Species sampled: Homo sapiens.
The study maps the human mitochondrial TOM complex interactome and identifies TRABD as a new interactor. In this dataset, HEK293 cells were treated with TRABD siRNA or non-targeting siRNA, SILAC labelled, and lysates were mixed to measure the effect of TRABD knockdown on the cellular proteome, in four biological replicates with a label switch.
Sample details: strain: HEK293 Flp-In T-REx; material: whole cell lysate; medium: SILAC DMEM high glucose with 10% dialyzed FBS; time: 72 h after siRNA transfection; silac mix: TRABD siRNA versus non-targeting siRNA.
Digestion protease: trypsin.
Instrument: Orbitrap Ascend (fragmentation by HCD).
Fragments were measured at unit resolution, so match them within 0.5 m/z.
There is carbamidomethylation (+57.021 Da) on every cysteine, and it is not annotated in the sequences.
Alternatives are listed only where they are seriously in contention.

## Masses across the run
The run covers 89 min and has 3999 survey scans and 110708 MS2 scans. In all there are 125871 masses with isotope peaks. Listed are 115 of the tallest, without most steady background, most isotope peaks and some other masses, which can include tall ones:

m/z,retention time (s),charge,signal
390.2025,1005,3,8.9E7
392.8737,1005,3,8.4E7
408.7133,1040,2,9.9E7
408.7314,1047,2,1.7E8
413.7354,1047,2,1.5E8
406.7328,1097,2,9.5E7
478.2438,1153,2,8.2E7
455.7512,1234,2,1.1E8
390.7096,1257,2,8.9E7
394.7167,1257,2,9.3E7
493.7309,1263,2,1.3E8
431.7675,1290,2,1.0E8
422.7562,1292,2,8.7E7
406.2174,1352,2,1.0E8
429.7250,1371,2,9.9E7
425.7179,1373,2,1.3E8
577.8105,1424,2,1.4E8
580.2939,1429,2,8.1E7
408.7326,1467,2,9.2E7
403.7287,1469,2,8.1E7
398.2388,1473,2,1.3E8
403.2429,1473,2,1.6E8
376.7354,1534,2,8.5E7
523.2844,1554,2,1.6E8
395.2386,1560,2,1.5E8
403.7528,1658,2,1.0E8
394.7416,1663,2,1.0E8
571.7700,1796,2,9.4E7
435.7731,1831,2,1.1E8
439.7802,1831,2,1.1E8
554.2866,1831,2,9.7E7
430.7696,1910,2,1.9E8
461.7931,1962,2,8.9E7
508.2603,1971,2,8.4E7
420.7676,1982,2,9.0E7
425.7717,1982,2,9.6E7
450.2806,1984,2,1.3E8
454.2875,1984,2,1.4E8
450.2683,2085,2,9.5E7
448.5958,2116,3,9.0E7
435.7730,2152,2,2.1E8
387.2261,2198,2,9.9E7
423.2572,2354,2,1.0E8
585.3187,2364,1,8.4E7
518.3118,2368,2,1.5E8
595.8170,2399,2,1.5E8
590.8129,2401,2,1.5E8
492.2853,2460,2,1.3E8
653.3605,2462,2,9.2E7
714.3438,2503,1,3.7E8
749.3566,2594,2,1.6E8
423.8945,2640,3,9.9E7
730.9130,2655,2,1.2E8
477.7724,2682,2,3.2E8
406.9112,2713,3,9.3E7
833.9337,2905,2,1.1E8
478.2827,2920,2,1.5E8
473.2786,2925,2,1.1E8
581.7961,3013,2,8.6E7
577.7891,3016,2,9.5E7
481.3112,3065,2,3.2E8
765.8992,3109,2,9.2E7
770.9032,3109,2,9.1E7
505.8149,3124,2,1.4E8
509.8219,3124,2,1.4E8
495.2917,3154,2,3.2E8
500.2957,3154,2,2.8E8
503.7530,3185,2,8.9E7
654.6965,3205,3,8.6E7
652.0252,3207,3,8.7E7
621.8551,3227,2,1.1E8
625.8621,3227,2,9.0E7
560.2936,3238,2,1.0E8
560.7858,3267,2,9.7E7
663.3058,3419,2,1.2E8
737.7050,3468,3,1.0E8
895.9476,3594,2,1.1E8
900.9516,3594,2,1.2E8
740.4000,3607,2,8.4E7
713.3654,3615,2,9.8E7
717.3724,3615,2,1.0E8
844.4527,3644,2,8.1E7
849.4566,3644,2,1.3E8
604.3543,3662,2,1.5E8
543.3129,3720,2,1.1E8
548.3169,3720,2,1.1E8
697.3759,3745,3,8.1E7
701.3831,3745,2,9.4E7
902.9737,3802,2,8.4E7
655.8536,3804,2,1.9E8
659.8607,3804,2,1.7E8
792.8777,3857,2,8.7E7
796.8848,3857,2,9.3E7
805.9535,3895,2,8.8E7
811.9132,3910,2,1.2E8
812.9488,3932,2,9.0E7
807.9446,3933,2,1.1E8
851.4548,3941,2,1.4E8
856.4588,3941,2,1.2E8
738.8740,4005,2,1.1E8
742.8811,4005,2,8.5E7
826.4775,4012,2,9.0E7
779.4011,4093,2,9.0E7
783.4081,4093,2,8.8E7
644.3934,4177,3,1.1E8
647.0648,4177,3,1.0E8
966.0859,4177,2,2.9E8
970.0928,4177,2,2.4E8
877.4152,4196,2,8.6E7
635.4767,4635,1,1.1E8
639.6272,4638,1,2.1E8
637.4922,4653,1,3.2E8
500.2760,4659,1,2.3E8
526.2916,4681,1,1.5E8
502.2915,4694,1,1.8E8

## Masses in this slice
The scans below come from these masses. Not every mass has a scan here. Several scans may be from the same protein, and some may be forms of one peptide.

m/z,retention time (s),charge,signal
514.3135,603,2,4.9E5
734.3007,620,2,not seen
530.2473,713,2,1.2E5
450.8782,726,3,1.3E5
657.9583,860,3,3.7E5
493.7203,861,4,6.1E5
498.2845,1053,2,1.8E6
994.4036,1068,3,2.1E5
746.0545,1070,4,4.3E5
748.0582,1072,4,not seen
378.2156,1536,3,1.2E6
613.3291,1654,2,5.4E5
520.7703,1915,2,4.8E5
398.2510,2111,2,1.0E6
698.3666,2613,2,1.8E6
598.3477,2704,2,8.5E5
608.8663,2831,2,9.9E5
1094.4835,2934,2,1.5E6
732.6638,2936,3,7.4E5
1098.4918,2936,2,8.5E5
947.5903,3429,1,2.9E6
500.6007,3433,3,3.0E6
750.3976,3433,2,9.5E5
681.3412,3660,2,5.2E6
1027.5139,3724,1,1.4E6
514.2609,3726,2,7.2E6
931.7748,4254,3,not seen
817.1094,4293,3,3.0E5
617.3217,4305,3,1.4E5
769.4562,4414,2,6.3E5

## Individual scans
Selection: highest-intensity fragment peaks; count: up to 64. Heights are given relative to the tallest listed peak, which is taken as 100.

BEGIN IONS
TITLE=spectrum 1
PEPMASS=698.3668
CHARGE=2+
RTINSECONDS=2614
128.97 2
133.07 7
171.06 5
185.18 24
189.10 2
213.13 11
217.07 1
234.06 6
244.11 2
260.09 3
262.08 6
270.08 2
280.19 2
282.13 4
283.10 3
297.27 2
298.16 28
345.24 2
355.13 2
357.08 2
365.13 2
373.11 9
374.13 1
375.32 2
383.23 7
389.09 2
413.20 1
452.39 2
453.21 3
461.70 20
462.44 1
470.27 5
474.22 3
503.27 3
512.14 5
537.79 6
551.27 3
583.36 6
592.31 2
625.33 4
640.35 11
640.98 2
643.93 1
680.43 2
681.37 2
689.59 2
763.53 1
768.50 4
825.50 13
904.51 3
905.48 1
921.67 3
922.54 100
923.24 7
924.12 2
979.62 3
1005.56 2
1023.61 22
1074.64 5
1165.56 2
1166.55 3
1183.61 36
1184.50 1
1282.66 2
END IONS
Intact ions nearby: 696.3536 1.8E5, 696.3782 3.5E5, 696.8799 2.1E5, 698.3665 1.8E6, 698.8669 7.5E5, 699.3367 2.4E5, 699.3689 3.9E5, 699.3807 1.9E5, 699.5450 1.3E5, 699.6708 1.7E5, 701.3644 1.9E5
Possible peptides:
1. IVCTPGQGLGDLR[+10.0083] [99%]
Assigned peaks: {"185.18": "y1 or a2", "213.13": "b2", "298.16": "y2", "345.24": "a3", "373.11": "b3", "374.13": "b3 isotope", "453.21": "y4-NH3", "461.70": "y9²⁺", "470.27": "y4", "474.22": "b4", "503.27": "y10-H2O²⁺", "583.36": "y5", "640.35": "y6", "768.50": "y7", "825.50": "y8", "904.51": "y9-H2O", "922.54": "y9", "1023.61": "y10", "1166.55": "y11-NH3", "1183.61": "y11", "1184.50": "y11 isotope", "1282.66": "y12"}

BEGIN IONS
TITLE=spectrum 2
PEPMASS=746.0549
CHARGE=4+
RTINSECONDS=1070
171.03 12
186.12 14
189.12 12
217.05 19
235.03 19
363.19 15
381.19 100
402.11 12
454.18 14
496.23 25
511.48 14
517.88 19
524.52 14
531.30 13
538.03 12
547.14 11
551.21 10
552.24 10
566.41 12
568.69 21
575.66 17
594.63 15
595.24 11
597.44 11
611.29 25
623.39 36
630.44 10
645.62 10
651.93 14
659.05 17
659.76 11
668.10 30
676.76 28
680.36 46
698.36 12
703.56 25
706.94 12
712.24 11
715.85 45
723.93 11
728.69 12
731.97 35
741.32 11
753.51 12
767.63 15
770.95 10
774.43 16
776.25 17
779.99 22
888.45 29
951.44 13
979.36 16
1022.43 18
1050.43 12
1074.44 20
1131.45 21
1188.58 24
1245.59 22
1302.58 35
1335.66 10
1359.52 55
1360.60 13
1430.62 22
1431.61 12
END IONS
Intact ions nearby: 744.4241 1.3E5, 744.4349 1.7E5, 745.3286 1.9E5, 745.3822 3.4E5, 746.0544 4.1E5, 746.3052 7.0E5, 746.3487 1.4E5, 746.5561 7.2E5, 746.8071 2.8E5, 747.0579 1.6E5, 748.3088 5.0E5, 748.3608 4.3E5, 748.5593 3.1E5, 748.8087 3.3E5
Possible peptides:
1. TDNAGDQHGGGGGGGGGAGAAGGGGGGENYDDPHK [90%]
Assigned peaks: {"189.12": "a2", "217.05": "b2", "363.19": "y3-H2O", "381.19": "y3", "402.11": "b4", "496.23": "y4", "566.41": "y10²⁺", "611.29": "y5", "623.39": "y12²⁺", "668.10": "b17-H2O²⁺ or b17-NH3²⁺", "676.76": "b17²⁺", "680.36": "y14²⁺", "712.24": "b18²⁺", "715.85": "y15²⁺", "731.97": "b19-H2O²⁺", "770.95": "y17-H2O²⁺", "774.43": "y6", "776.25": "b20²⁺", "779.99": "y17²⁺", "888.45": "y7", "1050.43": "b12-NH3", "1074.44": "y9", "1131.45": "y10", "1188.58": "y11", "1245.59": "y12", "1302.58": "y13", "1359.52": "y14", "1360.60": "y14 isotope", "1430.62": "y15", "1431.61": "y15 isotope"}

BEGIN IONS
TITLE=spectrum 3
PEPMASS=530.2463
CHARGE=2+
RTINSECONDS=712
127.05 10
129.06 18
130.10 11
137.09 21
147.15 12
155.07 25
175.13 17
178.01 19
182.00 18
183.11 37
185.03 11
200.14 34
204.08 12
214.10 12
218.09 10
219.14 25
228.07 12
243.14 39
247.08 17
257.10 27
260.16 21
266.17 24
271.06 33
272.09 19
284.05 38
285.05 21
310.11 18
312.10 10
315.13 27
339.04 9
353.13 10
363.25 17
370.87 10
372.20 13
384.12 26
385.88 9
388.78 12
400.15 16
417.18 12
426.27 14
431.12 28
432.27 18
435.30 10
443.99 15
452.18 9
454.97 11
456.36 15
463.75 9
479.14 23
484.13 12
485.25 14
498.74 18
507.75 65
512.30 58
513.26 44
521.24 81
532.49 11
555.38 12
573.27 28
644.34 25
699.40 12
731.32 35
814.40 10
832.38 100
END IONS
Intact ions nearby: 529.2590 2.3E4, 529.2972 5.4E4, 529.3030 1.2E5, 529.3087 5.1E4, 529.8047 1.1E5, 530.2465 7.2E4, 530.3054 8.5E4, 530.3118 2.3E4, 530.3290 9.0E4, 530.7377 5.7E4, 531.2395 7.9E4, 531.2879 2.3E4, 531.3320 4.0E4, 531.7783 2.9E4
Possible peptides:
1. QVTSAEECK[+8.0142] [99%]
Assigned peaks: {"137.09": "y1-H2O", "155.07": "y1", "200.14": "a2", "228.07": "b2", "312.10": "b3-NH3", "315.13": "y2", "521.24": "prec-H2O²⁺", "573.27": "y4", "644.34": "y5", "731.32": "y6", "814.40": "y7-H2O", "832.38": "y7"}

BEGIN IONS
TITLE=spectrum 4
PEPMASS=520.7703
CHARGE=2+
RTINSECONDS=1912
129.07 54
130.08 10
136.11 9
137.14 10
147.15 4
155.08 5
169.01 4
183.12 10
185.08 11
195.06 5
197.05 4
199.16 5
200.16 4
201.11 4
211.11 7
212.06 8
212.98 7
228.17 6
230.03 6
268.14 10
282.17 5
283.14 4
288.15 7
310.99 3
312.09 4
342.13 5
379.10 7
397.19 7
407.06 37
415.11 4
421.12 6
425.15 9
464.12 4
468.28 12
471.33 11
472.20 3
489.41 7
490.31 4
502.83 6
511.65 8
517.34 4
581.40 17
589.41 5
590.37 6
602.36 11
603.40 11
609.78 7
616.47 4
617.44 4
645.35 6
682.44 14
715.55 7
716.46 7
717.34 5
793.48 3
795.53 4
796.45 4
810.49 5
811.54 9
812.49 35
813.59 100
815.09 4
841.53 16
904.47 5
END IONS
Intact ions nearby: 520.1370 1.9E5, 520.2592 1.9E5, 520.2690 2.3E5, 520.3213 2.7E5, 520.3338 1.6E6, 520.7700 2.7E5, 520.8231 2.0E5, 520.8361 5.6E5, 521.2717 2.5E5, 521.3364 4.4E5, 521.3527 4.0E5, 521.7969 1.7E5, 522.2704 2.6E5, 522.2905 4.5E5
Possible peptides:
1. DNETLAELK[+8.0142] [99%]
Assigned peaks: {"137.14": "y1-H2O", "155.08": "y1", "212.06": "b2-H2O", "230.03": "b2", "268.14": "y2", "342.13": "b3-NH3", "468.28": "y4", "581.40": "y5", "682.44": "y6", "793.48": "y7-H2O", "811.54": "y7"}

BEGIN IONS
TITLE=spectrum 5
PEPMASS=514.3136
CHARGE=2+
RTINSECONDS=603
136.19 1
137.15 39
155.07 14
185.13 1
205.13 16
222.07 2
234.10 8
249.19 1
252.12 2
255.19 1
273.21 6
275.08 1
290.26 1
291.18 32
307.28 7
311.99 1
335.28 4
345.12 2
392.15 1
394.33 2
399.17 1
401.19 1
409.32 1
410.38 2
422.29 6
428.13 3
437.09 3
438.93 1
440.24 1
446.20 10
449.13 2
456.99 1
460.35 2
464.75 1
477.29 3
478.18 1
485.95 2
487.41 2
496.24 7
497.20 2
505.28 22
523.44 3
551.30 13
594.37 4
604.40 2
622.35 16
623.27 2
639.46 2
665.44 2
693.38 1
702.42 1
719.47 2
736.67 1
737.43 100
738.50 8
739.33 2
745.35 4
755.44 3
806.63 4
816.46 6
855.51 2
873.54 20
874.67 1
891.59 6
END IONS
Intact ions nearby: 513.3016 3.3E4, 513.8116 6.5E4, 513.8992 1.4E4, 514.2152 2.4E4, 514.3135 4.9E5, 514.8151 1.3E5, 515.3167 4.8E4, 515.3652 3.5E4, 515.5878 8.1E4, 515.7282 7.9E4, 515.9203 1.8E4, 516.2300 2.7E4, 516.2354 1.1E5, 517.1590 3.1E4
Possible peptides:
1. K[+8.0142]EQELTK[+8.0142]K[+8.0142] [99%]
Assigned peaks: {"137.15": "y1-H2O", "155.07": "y1", "273.21": "y2-H2O", "291.18": "y2", "394.33": "b3", "446.20": "y7²⁺", "523.44": "b4", "719.47": "b6-H2O", "737.43": "b6", "738.50": "b6 isotope", "873.54": "b7", "874.67": "b7 isotope", "891.59": "y7"}

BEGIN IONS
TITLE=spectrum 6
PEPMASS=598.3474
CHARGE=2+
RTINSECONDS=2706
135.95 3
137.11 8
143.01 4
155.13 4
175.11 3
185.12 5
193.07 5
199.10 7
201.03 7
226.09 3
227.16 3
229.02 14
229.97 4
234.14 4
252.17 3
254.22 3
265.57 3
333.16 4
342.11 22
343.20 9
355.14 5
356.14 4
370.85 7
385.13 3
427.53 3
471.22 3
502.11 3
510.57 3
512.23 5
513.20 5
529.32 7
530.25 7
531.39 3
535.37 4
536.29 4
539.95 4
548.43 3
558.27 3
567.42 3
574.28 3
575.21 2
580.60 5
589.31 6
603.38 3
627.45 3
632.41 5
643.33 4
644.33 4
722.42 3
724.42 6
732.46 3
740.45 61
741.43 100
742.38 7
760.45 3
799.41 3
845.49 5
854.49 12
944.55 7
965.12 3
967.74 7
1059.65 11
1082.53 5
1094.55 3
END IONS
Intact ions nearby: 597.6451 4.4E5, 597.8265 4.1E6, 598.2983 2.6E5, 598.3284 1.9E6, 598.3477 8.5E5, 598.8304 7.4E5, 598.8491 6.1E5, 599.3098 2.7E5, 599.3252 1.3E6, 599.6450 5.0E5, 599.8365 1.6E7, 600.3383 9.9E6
Possible peptides:
1. K[+8.0142]DVLETFTVK[+8.0142] [90%]
Assigned peaks: {"137.11": "y1-H2O", "155.13": "y1", "234.14": "b2-H2O", "252.17": "b2", "254.22": "y2", "333.16": "b3-H2O", "355.14": "y3", "603.38": "y5", "732.46": "y6", "845.49": "y7", "944.55": "y8", "1059.65": "y9"}

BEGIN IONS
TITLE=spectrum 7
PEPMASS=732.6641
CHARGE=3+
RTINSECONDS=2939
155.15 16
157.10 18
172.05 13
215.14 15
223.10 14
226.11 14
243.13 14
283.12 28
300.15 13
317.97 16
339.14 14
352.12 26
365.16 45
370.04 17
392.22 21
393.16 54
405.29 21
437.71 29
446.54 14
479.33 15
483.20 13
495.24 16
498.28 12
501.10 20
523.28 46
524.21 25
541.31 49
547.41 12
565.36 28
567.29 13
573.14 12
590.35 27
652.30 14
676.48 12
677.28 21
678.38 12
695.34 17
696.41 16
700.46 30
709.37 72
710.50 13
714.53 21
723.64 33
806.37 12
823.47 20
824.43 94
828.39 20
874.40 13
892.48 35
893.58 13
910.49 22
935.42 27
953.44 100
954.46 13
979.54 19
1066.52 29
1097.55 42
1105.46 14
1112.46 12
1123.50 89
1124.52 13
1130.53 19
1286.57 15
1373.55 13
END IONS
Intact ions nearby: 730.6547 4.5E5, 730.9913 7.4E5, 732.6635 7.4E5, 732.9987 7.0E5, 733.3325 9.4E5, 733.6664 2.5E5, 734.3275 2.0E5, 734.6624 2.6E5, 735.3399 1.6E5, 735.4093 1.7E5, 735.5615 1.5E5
Possible peptides:
1. QPAIMPGQSYGLEDGSCSYK[+8.0142] [99%]
Assigned peaks: {"155.15": "y1", "226.11": "b2", "392.22": "b4-H2O", "405.29": "y3", "523.28": "b5-H2O", "541.31": "b5", "565.36": "y4", "652.30": "y5", "695.34": "b7", "709.37": "y6", "710.50": "y6 isotope", "806.37": "y7-H2O or b8-NH3", "823.47": "b8", "824.43": "y7", "828.39": "y15²⁺", "892.48": "b9-H2O", "893.58": "b9-H2O isotope", "910.49": "b9", "935.42": "y8-H2O", "953.44": "y8", "954.46": "y8 isotope", "1066.52": "y9", "1123.50": "y10", "1124.52": "y10 isotope", "1130.53": "b11", "1286.57": "y11", "1373.55": "y12"}

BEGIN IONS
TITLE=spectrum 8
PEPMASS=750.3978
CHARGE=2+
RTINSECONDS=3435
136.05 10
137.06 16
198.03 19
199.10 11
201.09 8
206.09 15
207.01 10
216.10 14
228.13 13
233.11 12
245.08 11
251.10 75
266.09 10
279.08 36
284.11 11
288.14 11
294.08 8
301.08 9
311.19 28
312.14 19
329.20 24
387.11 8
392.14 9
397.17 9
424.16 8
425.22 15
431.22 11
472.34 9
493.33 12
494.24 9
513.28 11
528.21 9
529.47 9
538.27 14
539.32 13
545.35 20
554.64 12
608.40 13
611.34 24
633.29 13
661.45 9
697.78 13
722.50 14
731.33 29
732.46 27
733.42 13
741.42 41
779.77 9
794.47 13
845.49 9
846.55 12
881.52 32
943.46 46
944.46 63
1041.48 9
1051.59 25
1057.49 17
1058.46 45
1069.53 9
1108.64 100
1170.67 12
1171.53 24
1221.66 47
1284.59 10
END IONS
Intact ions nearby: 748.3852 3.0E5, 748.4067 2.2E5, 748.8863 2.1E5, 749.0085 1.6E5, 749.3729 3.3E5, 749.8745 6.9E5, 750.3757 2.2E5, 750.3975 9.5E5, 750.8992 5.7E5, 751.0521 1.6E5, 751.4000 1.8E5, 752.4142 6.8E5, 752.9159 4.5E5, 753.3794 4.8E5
Possible peptides:
1. MFIGGLSWDTTK[+8.0142]K[+8.0142] [99%]
Assigned peaks: {"251.10": "a2", "279.08": "b2", "392.14": "b3", "431.22": "b4-H2O", "493.33": "y4", "608.40": "y5", "611.34": "y11²⁺", "741.42": "prec-H2O²⁺", "794.47": "y6", "881.52": "y7", "1051.59": "y9", "1108.64": "y10", "1221.66": "y11"}

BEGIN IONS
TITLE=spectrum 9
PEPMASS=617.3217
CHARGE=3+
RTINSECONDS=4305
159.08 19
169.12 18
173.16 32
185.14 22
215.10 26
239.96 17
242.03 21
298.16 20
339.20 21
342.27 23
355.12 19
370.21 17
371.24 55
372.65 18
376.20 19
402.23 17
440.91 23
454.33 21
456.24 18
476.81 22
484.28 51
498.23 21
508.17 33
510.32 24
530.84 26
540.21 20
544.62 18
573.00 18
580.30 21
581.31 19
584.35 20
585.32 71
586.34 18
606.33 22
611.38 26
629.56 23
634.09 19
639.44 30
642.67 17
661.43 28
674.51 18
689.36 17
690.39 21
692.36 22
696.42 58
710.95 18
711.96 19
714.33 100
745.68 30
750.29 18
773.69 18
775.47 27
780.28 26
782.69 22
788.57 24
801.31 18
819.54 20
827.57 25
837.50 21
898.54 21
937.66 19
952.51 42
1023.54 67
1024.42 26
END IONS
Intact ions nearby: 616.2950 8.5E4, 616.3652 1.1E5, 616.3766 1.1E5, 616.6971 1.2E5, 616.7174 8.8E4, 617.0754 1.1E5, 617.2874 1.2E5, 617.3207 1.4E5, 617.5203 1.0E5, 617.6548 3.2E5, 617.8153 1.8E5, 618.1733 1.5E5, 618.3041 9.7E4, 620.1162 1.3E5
Possible peptides:
1. DASVHTLLDALETLGER[+10.0083] [99%]
Assigned peaks: {"159.08": "a2", "169.12": "b2-H2O", "185.14": "y1", "371.24": "y3", "476.81": "b9²⁺", "484.28": "y4", "510.32": "b5", "585.32": "y5", "586.34": "y5 isotope", "696.42": "y6-H2O or a7", "714.33": "y6", "827.57": "y7", "837.50": "b8", "898.54": "y8", "952.51": "b9", "1023.54": "b10", "1024.42": "b10 isotope"}

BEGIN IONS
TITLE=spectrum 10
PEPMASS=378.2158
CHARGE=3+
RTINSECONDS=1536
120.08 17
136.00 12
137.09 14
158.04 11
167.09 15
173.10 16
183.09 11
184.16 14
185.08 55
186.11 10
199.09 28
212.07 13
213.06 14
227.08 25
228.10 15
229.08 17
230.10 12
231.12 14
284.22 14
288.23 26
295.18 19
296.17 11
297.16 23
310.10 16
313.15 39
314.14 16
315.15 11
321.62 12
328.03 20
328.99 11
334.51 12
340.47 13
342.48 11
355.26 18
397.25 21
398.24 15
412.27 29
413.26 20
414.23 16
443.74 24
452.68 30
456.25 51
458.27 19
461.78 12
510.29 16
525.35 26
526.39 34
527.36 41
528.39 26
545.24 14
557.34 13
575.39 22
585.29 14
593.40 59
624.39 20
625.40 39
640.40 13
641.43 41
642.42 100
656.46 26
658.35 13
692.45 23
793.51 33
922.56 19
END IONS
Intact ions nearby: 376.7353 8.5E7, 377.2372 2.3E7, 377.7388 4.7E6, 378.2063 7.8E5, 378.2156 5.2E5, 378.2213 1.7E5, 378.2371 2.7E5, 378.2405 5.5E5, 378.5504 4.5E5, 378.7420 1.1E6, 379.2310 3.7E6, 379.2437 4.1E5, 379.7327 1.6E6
Possible peptides:
1. LPETVHTAVR[+10.0083] [99%]
Assigned peaks: {"185.08": "y1", "284.22": "y2", "297.16": "y5²⁺", "355.26": "y3", "397.25": "y7²⁺", "456.25": "y4", "461.78": "y8²⁺", "510.29": "y9²⁺", "593.40": "y5", "692.45": "y6", "793.51": "y7", "922.56": "y8"}

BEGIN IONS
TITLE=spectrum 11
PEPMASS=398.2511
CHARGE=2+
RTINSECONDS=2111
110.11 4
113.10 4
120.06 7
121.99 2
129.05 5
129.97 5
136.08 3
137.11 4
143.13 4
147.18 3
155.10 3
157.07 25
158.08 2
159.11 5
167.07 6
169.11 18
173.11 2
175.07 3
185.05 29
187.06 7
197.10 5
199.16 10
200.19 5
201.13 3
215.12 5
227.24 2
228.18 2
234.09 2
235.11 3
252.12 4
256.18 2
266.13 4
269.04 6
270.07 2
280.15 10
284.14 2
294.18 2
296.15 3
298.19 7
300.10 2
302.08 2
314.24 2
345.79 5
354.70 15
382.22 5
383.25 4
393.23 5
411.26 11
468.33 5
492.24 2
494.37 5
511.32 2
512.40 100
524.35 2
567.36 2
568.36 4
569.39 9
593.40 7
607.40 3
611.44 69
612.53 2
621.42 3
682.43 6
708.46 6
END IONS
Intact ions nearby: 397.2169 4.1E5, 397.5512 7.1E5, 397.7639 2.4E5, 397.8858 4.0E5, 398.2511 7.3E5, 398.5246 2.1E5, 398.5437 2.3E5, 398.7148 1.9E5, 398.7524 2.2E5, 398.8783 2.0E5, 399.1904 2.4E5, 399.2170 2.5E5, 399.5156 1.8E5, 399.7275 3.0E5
Possible peptides:
1. SPVTLLR[+10.0083] [99%]
Assigned peaks: {"157.07": "a2", "185.05": "b2 or y1", "256.18": "a3", "266.13": "b3-H2O", "280.15": "y2-H2O", "284.14": "b3", "298.19": "y2", "354.70": "y6²⁺", "393.23": "y3-H2O", "411.26": "y3", "494.37": "y4-H2O", "512.40": "y4", "611.44": "y5", "612.53": "y5 isotope", "708.46": "y6"}

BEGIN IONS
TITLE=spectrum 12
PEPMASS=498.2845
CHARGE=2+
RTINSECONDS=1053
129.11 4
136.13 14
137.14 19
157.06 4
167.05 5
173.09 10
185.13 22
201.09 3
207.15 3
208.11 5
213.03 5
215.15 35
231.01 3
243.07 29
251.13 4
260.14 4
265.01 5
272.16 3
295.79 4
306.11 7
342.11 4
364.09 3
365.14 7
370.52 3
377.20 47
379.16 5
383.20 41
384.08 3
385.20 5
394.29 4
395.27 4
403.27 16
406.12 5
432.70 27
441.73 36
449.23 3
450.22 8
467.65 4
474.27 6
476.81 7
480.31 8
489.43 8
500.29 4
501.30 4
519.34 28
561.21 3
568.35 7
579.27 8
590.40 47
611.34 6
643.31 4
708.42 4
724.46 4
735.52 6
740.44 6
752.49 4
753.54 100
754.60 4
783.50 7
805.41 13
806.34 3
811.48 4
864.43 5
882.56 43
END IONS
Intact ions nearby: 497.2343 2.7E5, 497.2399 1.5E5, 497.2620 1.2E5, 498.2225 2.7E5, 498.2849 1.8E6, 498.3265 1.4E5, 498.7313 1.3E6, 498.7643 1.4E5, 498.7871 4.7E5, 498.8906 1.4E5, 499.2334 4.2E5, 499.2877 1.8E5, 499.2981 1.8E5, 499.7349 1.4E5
Possible peptides:
1. IEYAK[+8.0142]PTR[+10.0083] [99%]
Assigned peaks: {"136.13": "immonium Y", "185.13": "y1", "215.15": "a2", "243.07": "b2", "260.14": "y4²⁺", "377.20": "y6²⁺", "383.20": "y3", "384.08": "y3 isotope", "406.12": "b3", "432.70": "y7-H2O²⁺", "441.73": "y7²⁺", "449.23": "a4", "519.34": "y4", "590.40": "y5", "735.52": "y6-H2O", "753.54": "y6", "754.60": "y6 isotope", "811.48": "b7", "864.43": "y7-H2O", "882.56": "y7"}

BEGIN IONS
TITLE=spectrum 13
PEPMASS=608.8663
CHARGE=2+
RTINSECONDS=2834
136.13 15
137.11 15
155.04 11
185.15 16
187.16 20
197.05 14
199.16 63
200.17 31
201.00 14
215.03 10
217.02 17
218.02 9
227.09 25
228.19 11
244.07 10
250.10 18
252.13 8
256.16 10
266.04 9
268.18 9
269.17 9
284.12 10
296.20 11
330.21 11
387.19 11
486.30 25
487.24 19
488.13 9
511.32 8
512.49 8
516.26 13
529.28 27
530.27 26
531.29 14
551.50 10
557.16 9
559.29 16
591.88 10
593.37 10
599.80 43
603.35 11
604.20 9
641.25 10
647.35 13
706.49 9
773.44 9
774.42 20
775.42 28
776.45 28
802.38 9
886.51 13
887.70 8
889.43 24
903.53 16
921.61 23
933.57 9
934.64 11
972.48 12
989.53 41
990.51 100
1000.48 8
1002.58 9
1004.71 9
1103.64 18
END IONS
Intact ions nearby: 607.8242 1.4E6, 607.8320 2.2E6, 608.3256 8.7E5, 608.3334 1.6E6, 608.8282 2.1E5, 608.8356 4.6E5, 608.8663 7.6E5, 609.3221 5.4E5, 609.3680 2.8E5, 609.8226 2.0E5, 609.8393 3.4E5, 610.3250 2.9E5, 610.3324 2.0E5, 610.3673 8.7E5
Possible peptides:
1. R[+10.0083]EPLSLINVR[+10.0083] [60%]
Assigned peaks: {"185.15": "y1", "268.18": "a2", "284.12": "y2", "296.20": "b2", "511.32": "y4", "593.37": "b5", "599.80": "prec-H2O²⁺", "706.49": "b6", "802.38": "b7-NH3", "903.53": "y8-H2O", "921.61": "y8", "933.57": "b8"}

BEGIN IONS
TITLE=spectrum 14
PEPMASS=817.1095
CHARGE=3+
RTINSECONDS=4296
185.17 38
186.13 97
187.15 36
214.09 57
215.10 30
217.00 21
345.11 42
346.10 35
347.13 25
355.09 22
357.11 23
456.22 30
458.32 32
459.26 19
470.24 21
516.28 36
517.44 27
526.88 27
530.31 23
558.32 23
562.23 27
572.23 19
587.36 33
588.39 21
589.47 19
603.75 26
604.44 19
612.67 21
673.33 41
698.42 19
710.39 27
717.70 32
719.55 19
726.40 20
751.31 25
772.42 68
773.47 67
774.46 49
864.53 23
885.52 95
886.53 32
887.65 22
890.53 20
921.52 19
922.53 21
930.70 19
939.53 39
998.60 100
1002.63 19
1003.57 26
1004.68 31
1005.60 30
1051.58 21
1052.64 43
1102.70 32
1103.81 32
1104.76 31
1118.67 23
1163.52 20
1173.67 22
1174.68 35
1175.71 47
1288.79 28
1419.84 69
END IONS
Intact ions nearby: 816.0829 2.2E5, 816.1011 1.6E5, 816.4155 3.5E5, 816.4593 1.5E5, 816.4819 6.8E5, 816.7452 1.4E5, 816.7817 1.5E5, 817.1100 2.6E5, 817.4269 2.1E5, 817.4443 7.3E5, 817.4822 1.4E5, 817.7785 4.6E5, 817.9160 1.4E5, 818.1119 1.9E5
Possible peptides:
1. QLLHSCTVIATNILLVDEIMR[+10.0083] [99%]
Assigned peaks: {"185.17": "y1", "214.09": "a2", "470.24": "b8²⁺", "526.88": "b9²⁺", "558.32": "y4", "562.23": "b10²⁺ or b5-NH3", "673.33": "y5", "726.40": "b13²⁺", "772.42": "y6", "885.52": "y7", "886.53": "y7 isotope", "921.52": "b8-H2O", "922.53": "b8-NH3", "939.53": "b8", "998.60": "y8", "1052.64": "b9"}

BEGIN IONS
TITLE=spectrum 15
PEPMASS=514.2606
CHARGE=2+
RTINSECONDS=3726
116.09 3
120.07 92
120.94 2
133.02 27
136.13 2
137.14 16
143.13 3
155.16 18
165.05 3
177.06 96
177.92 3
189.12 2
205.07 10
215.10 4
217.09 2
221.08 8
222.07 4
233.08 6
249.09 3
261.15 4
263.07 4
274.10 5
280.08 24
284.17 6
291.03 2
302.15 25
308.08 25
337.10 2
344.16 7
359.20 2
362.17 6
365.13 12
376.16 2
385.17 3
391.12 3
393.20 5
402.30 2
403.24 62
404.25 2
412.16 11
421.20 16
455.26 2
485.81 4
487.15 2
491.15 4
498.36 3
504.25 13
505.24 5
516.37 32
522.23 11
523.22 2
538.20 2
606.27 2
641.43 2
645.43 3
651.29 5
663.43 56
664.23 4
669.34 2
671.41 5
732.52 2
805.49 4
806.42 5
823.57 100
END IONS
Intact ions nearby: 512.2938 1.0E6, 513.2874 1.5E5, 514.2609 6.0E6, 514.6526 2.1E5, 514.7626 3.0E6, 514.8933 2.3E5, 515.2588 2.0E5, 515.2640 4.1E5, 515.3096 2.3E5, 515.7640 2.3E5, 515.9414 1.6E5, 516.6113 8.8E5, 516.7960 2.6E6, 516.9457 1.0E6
Possible peptides:
1. GFCFITFK[+8.0142] [99%]
Assigned peaks: {"120.07": "immonium F", "137.14": "y1-H2O", "155.16": "y1", "177.06": "a2", "205.07": "b2", "284.17": "y2-H2O", "302.15": "y2", "337.10": "a3", "365.13": "b3", "385.17": "y3-H2O", "403.24": "y3", "404.25": "y3 isotope", "412.16": "y6²⁺", "485.81": "y7²⁺", "498.36": "y4-H2O", "516.37": "y4", "645.43": "y5-H2O", "663.43": "y5", "664.23": "y5 isotope", "805.49": "y6-H2O", "806.42": "y6-NH3", "823.57": "y6"}

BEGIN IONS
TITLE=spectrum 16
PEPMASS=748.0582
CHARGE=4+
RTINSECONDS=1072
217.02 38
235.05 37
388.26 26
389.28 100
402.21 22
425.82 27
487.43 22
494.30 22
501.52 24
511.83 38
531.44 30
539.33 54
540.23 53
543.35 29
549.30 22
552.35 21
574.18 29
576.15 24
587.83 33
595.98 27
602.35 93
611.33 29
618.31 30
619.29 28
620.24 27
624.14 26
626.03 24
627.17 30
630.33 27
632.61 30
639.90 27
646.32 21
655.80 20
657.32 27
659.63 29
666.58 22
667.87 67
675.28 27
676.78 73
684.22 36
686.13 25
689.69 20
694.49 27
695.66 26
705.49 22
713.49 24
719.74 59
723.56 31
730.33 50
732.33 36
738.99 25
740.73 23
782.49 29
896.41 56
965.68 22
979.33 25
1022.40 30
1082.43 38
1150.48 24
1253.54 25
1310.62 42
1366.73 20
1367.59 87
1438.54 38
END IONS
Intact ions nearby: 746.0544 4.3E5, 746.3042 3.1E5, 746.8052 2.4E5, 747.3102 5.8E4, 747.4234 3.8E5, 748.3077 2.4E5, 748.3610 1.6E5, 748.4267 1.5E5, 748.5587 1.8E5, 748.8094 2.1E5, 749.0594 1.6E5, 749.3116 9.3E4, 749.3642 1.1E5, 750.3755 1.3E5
Compared with scan 2, the neutral mass is about 8.01 Da heavier. Recurring here: that scan's b2, b4 and b17²⁺. Moved by the same mass: that scan's y3 to 389.28, y5 to 619.29, y6 to 782.49, y9 to 1082.43, y12 to 1253.54.
Possible peptides:
1. TDNAGDQHGGGGGGGGGAGAAGGGGGGENYDDPHK[+8.0142] [90%]
Assigned peaks: {"217.02": "b2", "389.28": "y3", "402.21": "b4", "574.18": "b6", "619.29": "y5", "655.80": "y13²⁺", "667.87": "b17-H2O²⁺", "676.78": "b17²⁺", "684.22": "y14²⁺ or b7-H2O", "719.74": "y15²⁺", "740.73": "b19²⁺", "782.49": "y6", "896.41": "y7 or b9", "1082.43": "y9", "1253.54": "y12", "1310.62": "y13", "1367.59": "y14", "1438.54": "y15"}

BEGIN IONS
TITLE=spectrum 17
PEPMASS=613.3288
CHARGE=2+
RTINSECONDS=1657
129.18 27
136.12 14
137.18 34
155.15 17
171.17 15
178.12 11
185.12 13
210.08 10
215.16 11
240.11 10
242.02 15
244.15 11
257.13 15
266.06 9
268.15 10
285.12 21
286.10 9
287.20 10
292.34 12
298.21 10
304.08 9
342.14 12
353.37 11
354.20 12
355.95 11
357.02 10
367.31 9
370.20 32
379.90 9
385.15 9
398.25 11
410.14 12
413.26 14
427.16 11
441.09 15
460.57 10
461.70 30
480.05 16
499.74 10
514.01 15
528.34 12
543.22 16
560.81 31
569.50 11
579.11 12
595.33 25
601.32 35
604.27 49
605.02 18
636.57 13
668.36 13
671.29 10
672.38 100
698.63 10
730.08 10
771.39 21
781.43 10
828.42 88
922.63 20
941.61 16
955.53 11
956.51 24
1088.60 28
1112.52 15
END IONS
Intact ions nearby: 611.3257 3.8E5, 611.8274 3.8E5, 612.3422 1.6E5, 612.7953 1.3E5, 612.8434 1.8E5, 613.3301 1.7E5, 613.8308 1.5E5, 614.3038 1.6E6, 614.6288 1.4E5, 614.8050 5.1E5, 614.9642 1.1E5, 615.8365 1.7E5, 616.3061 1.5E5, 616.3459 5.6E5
Possible peptides:
1. LGGGLGVAGGNSTR[+10.0083] [99%]
Assigned peaks: {"171.17": "b2", "185.12": "y1", "210.08": "b3-H2O", "257.13": "a4", "268.15": "y2-H2O or b4-NH3", "285.12": "b4", "370.20": "a5", "398.25": "b5", "499.74": "y11²⁺", "528.34": "y12²⁺", "601.32": "y6", "604.27": "prec-H2O²⁺", "672.38": "y7", "771.39": "y8", "828.42": "y9", "941.61": "y10", "1112.52": "y13"}

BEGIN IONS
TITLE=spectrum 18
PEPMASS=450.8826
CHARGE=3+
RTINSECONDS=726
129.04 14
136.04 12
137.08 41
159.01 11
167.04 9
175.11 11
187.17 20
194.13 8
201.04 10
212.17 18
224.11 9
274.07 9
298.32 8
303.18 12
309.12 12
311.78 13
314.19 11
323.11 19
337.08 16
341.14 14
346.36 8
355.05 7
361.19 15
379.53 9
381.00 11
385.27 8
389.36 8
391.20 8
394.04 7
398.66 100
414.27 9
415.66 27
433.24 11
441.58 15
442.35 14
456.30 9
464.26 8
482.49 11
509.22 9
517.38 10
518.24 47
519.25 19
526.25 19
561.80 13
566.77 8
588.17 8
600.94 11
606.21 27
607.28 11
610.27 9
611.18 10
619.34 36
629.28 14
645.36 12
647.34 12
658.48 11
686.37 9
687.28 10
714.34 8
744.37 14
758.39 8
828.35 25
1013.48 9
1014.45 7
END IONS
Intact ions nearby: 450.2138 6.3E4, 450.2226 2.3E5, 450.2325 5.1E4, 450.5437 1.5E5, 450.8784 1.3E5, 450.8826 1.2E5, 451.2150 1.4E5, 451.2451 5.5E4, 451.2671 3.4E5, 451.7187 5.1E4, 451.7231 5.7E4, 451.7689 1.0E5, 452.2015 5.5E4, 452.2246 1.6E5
Possible peptides:
1. IDASK[+8.0142]NEEDEGK[+8.0142] [99%]
Assigned peaks: {"137.08": "y1-H2O", "194.13": "y2-H2O or b4²⁺", "201.04": "a2", "212.17": "y2", "341.14": "y3", "456.30": "y4", "526.25": "y9²⁺", "619.34": "y11²⁺", "714.34": "y6", "828.35": "y7"}

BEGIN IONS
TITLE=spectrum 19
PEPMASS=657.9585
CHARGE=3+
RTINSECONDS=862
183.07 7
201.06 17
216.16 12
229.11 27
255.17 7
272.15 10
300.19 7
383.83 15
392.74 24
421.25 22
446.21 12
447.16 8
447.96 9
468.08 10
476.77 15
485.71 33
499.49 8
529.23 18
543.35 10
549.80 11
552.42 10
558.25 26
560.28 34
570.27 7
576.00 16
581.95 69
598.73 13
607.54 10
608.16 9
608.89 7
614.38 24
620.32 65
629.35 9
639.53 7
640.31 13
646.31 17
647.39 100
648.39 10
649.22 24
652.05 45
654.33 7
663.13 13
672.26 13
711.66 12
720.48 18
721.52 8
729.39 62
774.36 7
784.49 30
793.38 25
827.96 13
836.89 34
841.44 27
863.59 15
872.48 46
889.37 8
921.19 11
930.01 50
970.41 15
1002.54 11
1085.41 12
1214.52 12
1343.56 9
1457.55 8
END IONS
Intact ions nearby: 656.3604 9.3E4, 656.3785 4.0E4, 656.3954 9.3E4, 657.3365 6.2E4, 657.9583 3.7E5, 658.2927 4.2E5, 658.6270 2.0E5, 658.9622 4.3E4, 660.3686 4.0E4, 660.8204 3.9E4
Possible peptides:
1. IDASKNEEDEGHSNSSPR [99%]
Assigned peaks: {"229.11": "b2", "255.17": "y2-NH3", "272.15": "y2 or a3", "300.19": "b3", "392.74": "y7²⁺", "421.25": "y8²⁺", "446.21": "y4", "476.77": "y9-H2O²⁺", "485.71": "y9²⁺", "543.35": "y10²⁺ or y5-NH3", "560.28": "y5", "581.95": "y16³⁺", "608.16": "y11²⁺", "620.32": "y17³⁺", "629.35": "b6", "647.39": "y6", "648.39": "y6 isotope", "652.05": "prec-H2O³⁺", "654.33": "b12-H2O²⁺", "672.26": "y12²⁺", "720.48": "y13-H2O²⁺", "729.39": "y13²⁺", "784.49": "y7", "793.38": "y14²⁺", "827.96": "y15-H2O²⁺", "836.89": "y15²⁺", "841.44": "y8", "863.59": "y16-H2O²⁺", "872.48": "y16²⁺", "930.01": "y17²⁺", "970.41": "y9", "1002.54": "b9", "1085.41": "y10", "1214.52": "y11", "1343.56": "y12", "1457.55": "y13"}

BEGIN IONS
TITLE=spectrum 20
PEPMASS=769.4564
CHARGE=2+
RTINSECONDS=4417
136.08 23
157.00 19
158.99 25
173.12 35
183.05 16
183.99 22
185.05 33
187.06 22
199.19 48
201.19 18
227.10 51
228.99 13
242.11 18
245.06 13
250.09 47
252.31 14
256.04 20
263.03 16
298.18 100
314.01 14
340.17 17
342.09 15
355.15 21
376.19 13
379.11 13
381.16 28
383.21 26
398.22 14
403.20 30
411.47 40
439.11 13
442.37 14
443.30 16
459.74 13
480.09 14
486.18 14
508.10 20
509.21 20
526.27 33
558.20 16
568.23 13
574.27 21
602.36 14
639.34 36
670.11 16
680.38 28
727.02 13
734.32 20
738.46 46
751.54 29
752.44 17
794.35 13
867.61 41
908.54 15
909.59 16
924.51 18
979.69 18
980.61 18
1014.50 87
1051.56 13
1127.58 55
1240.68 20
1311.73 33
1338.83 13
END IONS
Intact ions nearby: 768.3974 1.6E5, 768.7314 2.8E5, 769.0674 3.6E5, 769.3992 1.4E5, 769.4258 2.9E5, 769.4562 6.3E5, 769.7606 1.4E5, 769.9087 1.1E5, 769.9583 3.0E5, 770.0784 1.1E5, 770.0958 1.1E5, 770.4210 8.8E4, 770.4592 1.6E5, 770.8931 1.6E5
Possible peptides:
1. LLALLFEVLQQDK[+8.0142] [99%]
Assigned peaks: {"199.19": "a2", "227.10": "b2", "298.18": "b3", "381.16": "y3-NH3", "383.21": "a4", "398.22": "y3", "411.47": "b4", "526.27": "y4", "639.34": "y5", "738.46": "y6", "867.61": "y7", "1014.50": "y8", "1127.58": "y9", "1240.68": "y10", "1311.73": "y11"}

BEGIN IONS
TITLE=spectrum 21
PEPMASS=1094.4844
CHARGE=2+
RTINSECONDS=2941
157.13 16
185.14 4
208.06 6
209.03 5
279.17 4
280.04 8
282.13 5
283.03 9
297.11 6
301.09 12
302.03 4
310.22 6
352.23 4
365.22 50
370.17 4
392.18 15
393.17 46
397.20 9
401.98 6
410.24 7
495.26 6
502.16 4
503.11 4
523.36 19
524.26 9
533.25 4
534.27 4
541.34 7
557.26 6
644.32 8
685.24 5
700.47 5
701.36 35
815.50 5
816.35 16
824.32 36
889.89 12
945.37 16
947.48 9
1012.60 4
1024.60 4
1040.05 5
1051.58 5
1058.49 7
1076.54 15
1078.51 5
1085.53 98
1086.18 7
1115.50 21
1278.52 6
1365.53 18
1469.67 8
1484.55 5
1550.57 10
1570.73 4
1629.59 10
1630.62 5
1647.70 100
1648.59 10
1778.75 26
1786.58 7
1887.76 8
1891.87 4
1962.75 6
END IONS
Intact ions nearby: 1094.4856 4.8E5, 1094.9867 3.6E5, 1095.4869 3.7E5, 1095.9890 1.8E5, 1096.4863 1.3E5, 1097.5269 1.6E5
Relative to scan 7, this peptide measures about 8.02 Da lighter. The peaks in common include scan 7's b5. Shifted by that mass: that scan's y3 to 397.20, y4 to 557.26, y5 to 644.32, y6 to 701.36, y7 to 816.35.
Possible peptides:
1. QPAIMPGQSYGLEDGSCSYK [99%]
Assigned peaks: {"208.06": "b2-H2O", "279.17": "b3-H2O", "280.04": "b3-NH3", "297.11": "b3", "310.22": "y2", "392.18": "b4-H2O", "393.17": "b4-NH3", "397.20": "y3", "410.24": "b4", "523.36": "b5-H2O", "541.34": "b5", "557.26": "y4", "644.32": "y5", "701.36": "y6", "815.50": "y15-H2O²⁺", "816.35": "y7", "824.32": "y15²⁺", "889.89": "y16²⁺", "945.37": "y8", "1058.49": "y9", "1085.53": "prec-H2O²⁺", "1115.50": "y10", "1278.52": "y11", "1365.53": "y12", "1469.67": "b14-H2O", "1550.57": "y14", "1647.70": "y15", "1648.59": "y15 isotope", "1778.75": "y16", "1891.87": "y17", "1962.75": "y18"}

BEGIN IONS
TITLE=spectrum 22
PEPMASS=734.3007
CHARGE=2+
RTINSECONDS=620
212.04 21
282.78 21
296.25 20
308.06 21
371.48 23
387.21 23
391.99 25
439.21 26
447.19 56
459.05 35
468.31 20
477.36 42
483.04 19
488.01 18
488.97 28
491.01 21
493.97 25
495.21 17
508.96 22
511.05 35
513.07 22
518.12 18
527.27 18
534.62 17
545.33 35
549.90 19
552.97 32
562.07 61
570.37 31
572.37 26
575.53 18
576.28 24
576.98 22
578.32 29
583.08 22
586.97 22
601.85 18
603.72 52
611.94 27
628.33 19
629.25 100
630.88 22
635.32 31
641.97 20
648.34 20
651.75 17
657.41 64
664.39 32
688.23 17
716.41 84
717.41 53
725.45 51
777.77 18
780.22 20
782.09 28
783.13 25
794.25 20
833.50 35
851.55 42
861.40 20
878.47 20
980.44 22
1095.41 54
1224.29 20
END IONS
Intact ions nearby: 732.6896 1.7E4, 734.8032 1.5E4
Possible peptides:
1. NEEDEGHSNSSPR[+10.0083] [99%]
Assigned peaks: {"439.21": "y4-NH3", "488.01": "b4", "491.01": "y9²⁺", "570.37": "y5", "657.41": "y6", "725.45": "prec-H2O²⁺", "794.25": "y7 or b7-NH3", "851.55": "y8", "980.44": "y9", "1095.41": "y10"}

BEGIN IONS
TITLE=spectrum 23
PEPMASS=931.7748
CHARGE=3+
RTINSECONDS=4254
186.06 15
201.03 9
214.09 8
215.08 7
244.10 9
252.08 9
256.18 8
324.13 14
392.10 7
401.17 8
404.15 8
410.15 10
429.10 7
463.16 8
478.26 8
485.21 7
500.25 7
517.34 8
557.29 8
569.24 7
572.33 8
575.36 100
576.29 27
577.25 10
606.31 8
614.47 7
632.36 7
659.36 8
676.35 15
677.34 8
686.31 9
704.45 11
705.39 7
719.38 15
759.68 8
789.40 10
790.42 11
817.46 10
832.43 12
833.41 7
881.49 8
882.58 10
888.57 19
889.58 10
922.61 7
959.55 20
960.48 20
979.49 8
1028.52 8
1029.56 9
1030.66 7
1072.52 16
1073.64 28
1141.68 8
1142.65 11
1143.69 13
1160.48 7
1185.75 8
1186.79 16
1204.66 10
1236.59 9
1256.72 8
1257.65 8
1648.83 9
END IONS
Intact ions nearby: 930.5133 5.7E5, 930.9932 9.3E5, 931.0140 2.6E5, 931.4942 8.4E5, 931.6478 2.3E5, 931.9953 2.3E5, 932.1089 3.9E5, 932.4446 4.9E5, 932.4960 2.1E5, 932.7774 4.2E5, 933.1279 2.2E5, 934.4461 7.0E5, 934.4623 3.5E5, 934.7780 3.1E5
Possible peptides:
1. AIHYALNCCGLAGGVEQFISDICPK [90%]
Assigned peaks: {"244.10": "y2", "392.10": "b7²⁺", "404.15": "y3", "485.21": "b4", "500.25": "y4-NH3", "517.34": "y4", "614.47": "y5-H2O", "632.36": "y5", "719.38": "y6", "817.46": "y15²⁺", "832.43": "y7", "833.41": "y7 isotope", "979.49": "y8", "1072.52": "b20-H2O²⁺", "1160.48": "b10", "1186.79": "b22-H2O²⁺", "1236.59": "y10 or y22²⁺"}

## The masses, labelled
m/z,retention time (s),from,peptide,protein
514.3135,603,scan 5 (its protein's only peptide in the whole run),K[+8.0142]EQELTK[+8.0142]K[+8.0142],GOLGA4 (rests on one peptide)
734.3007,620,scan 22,NEEDEGHSNSSPR[+10.0083],HNRNPD
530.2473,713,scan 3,QVTSAEECK[+8.0142],TNPO3
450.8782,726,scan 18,IDASK[+8.0142]NEEDEGK[+8.0142],a variant or close relative of HNRNPD
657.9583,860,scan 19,IDASKNEEDEGHSNSSPR,HNRNPD
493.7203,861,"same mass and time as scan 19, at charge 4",IDASKNEEDEGHSNSSPR,HNRNPD
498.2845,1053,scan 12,IEYAK[+8.0142]PTR[+10.0083],HNRNPL
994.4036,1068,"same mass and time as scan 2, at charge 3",TDNAGDQHGGGGGGGGGAGAAGGGGGGENYDDPHK,HNRNPL
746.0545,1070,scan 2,TDNAGDQHGGGGGGGGGAGAAGGGGGGENYDDPHK,HNRNPL
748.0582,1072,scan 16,TDNAGDQHGGGGGGGGGAGAAGGGGGGENYDDPHK[+8.0142],HNRNPL
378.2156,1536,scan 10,LPETVHTAVR[+10.0083],TNPO3
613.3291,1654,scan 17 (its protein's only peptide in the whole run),LGGGLGVAGGNSTR[+10.0083],MED4 (rests on one peptide)
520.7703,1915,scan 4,DNETLAELK[+8.0142],TMOD3
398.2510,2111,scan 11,SPVTLLR[+10.0083],TNPO3
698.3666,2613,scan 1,IVCTPGQGLGDLR[+10.0083],TNPO3
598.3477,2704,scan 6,K[+8.0142]DVLETFTVK[+8.0142],CD9
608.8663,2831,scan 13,R[+10.0083]EPLSLINVR[+10.0083] (uncertain),"PGAM5, if the peptide is right"
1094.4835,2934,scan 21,QPAIMPGQSYGLEDGSCSYK,HNRNPL
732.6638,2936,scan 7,QPAIMPGQSYGLEDGSCSYK[+8.0142],HNRNPL
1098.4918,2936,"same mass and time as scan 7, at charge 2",QPAIMPGQSYGLEDGSCSYK[+8.0142],HNRNPL
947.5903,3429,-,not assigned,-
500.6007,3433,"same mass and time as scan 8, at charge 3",MFIGGLSWDTTK[+8.0142]K[+8.0142],HNRNPD
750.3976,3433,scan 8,MFIGGLSWDTTK[+8.0142]K[+8.0142],HNRNPD
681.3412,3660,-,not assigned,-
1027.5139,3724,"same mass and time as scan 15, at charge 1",GFCFITFK[+8.0142],HNRNPD
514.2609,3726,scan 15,GFCFITFK[+8.0142],HNRNPD
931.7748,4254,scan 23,AIHYALNCCGLAGGVEQFISDICPK,CD9
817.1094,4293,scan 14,QLLHSCTVIATNILLVDEIMR[+10.0083],CCT6A (or a close relative)
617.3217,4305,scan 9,DASVHTLLDALETLGER[+10.0083],TNFRSF10B
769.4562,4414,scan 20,LLALLFEVLQQDK[+8.0142],TNPO3

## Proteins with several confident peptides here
- Scans 1, 3, 10, 11 and 20: 5 peptides of Transportin-3 (TNPO3, Q9Y5L0). These scans cover residues 224-236, 310-322, 469-478, 763-769 and 901-909 of its 923 residues.
- Scans 2, 7, 12, 16 and 21: 3 peptides of Heterogeneous nuclear ribonucleoprotein L (HNRNPL, P14866). These scans cover residues 63-97, 265-272 and 456-475 of its 589 residues.
- Scans 6 and 23: 2 peptides of CD9 antigen (CD9, P21926). These scans cover residues 145-179 of its 228 residues.
- Scans 8, 15, 18, 19 and 22: 5 peptides of Heterogeneous nuclear ribonucleoprotein D0 (HNRNPD, Q14103) or of its close relatives.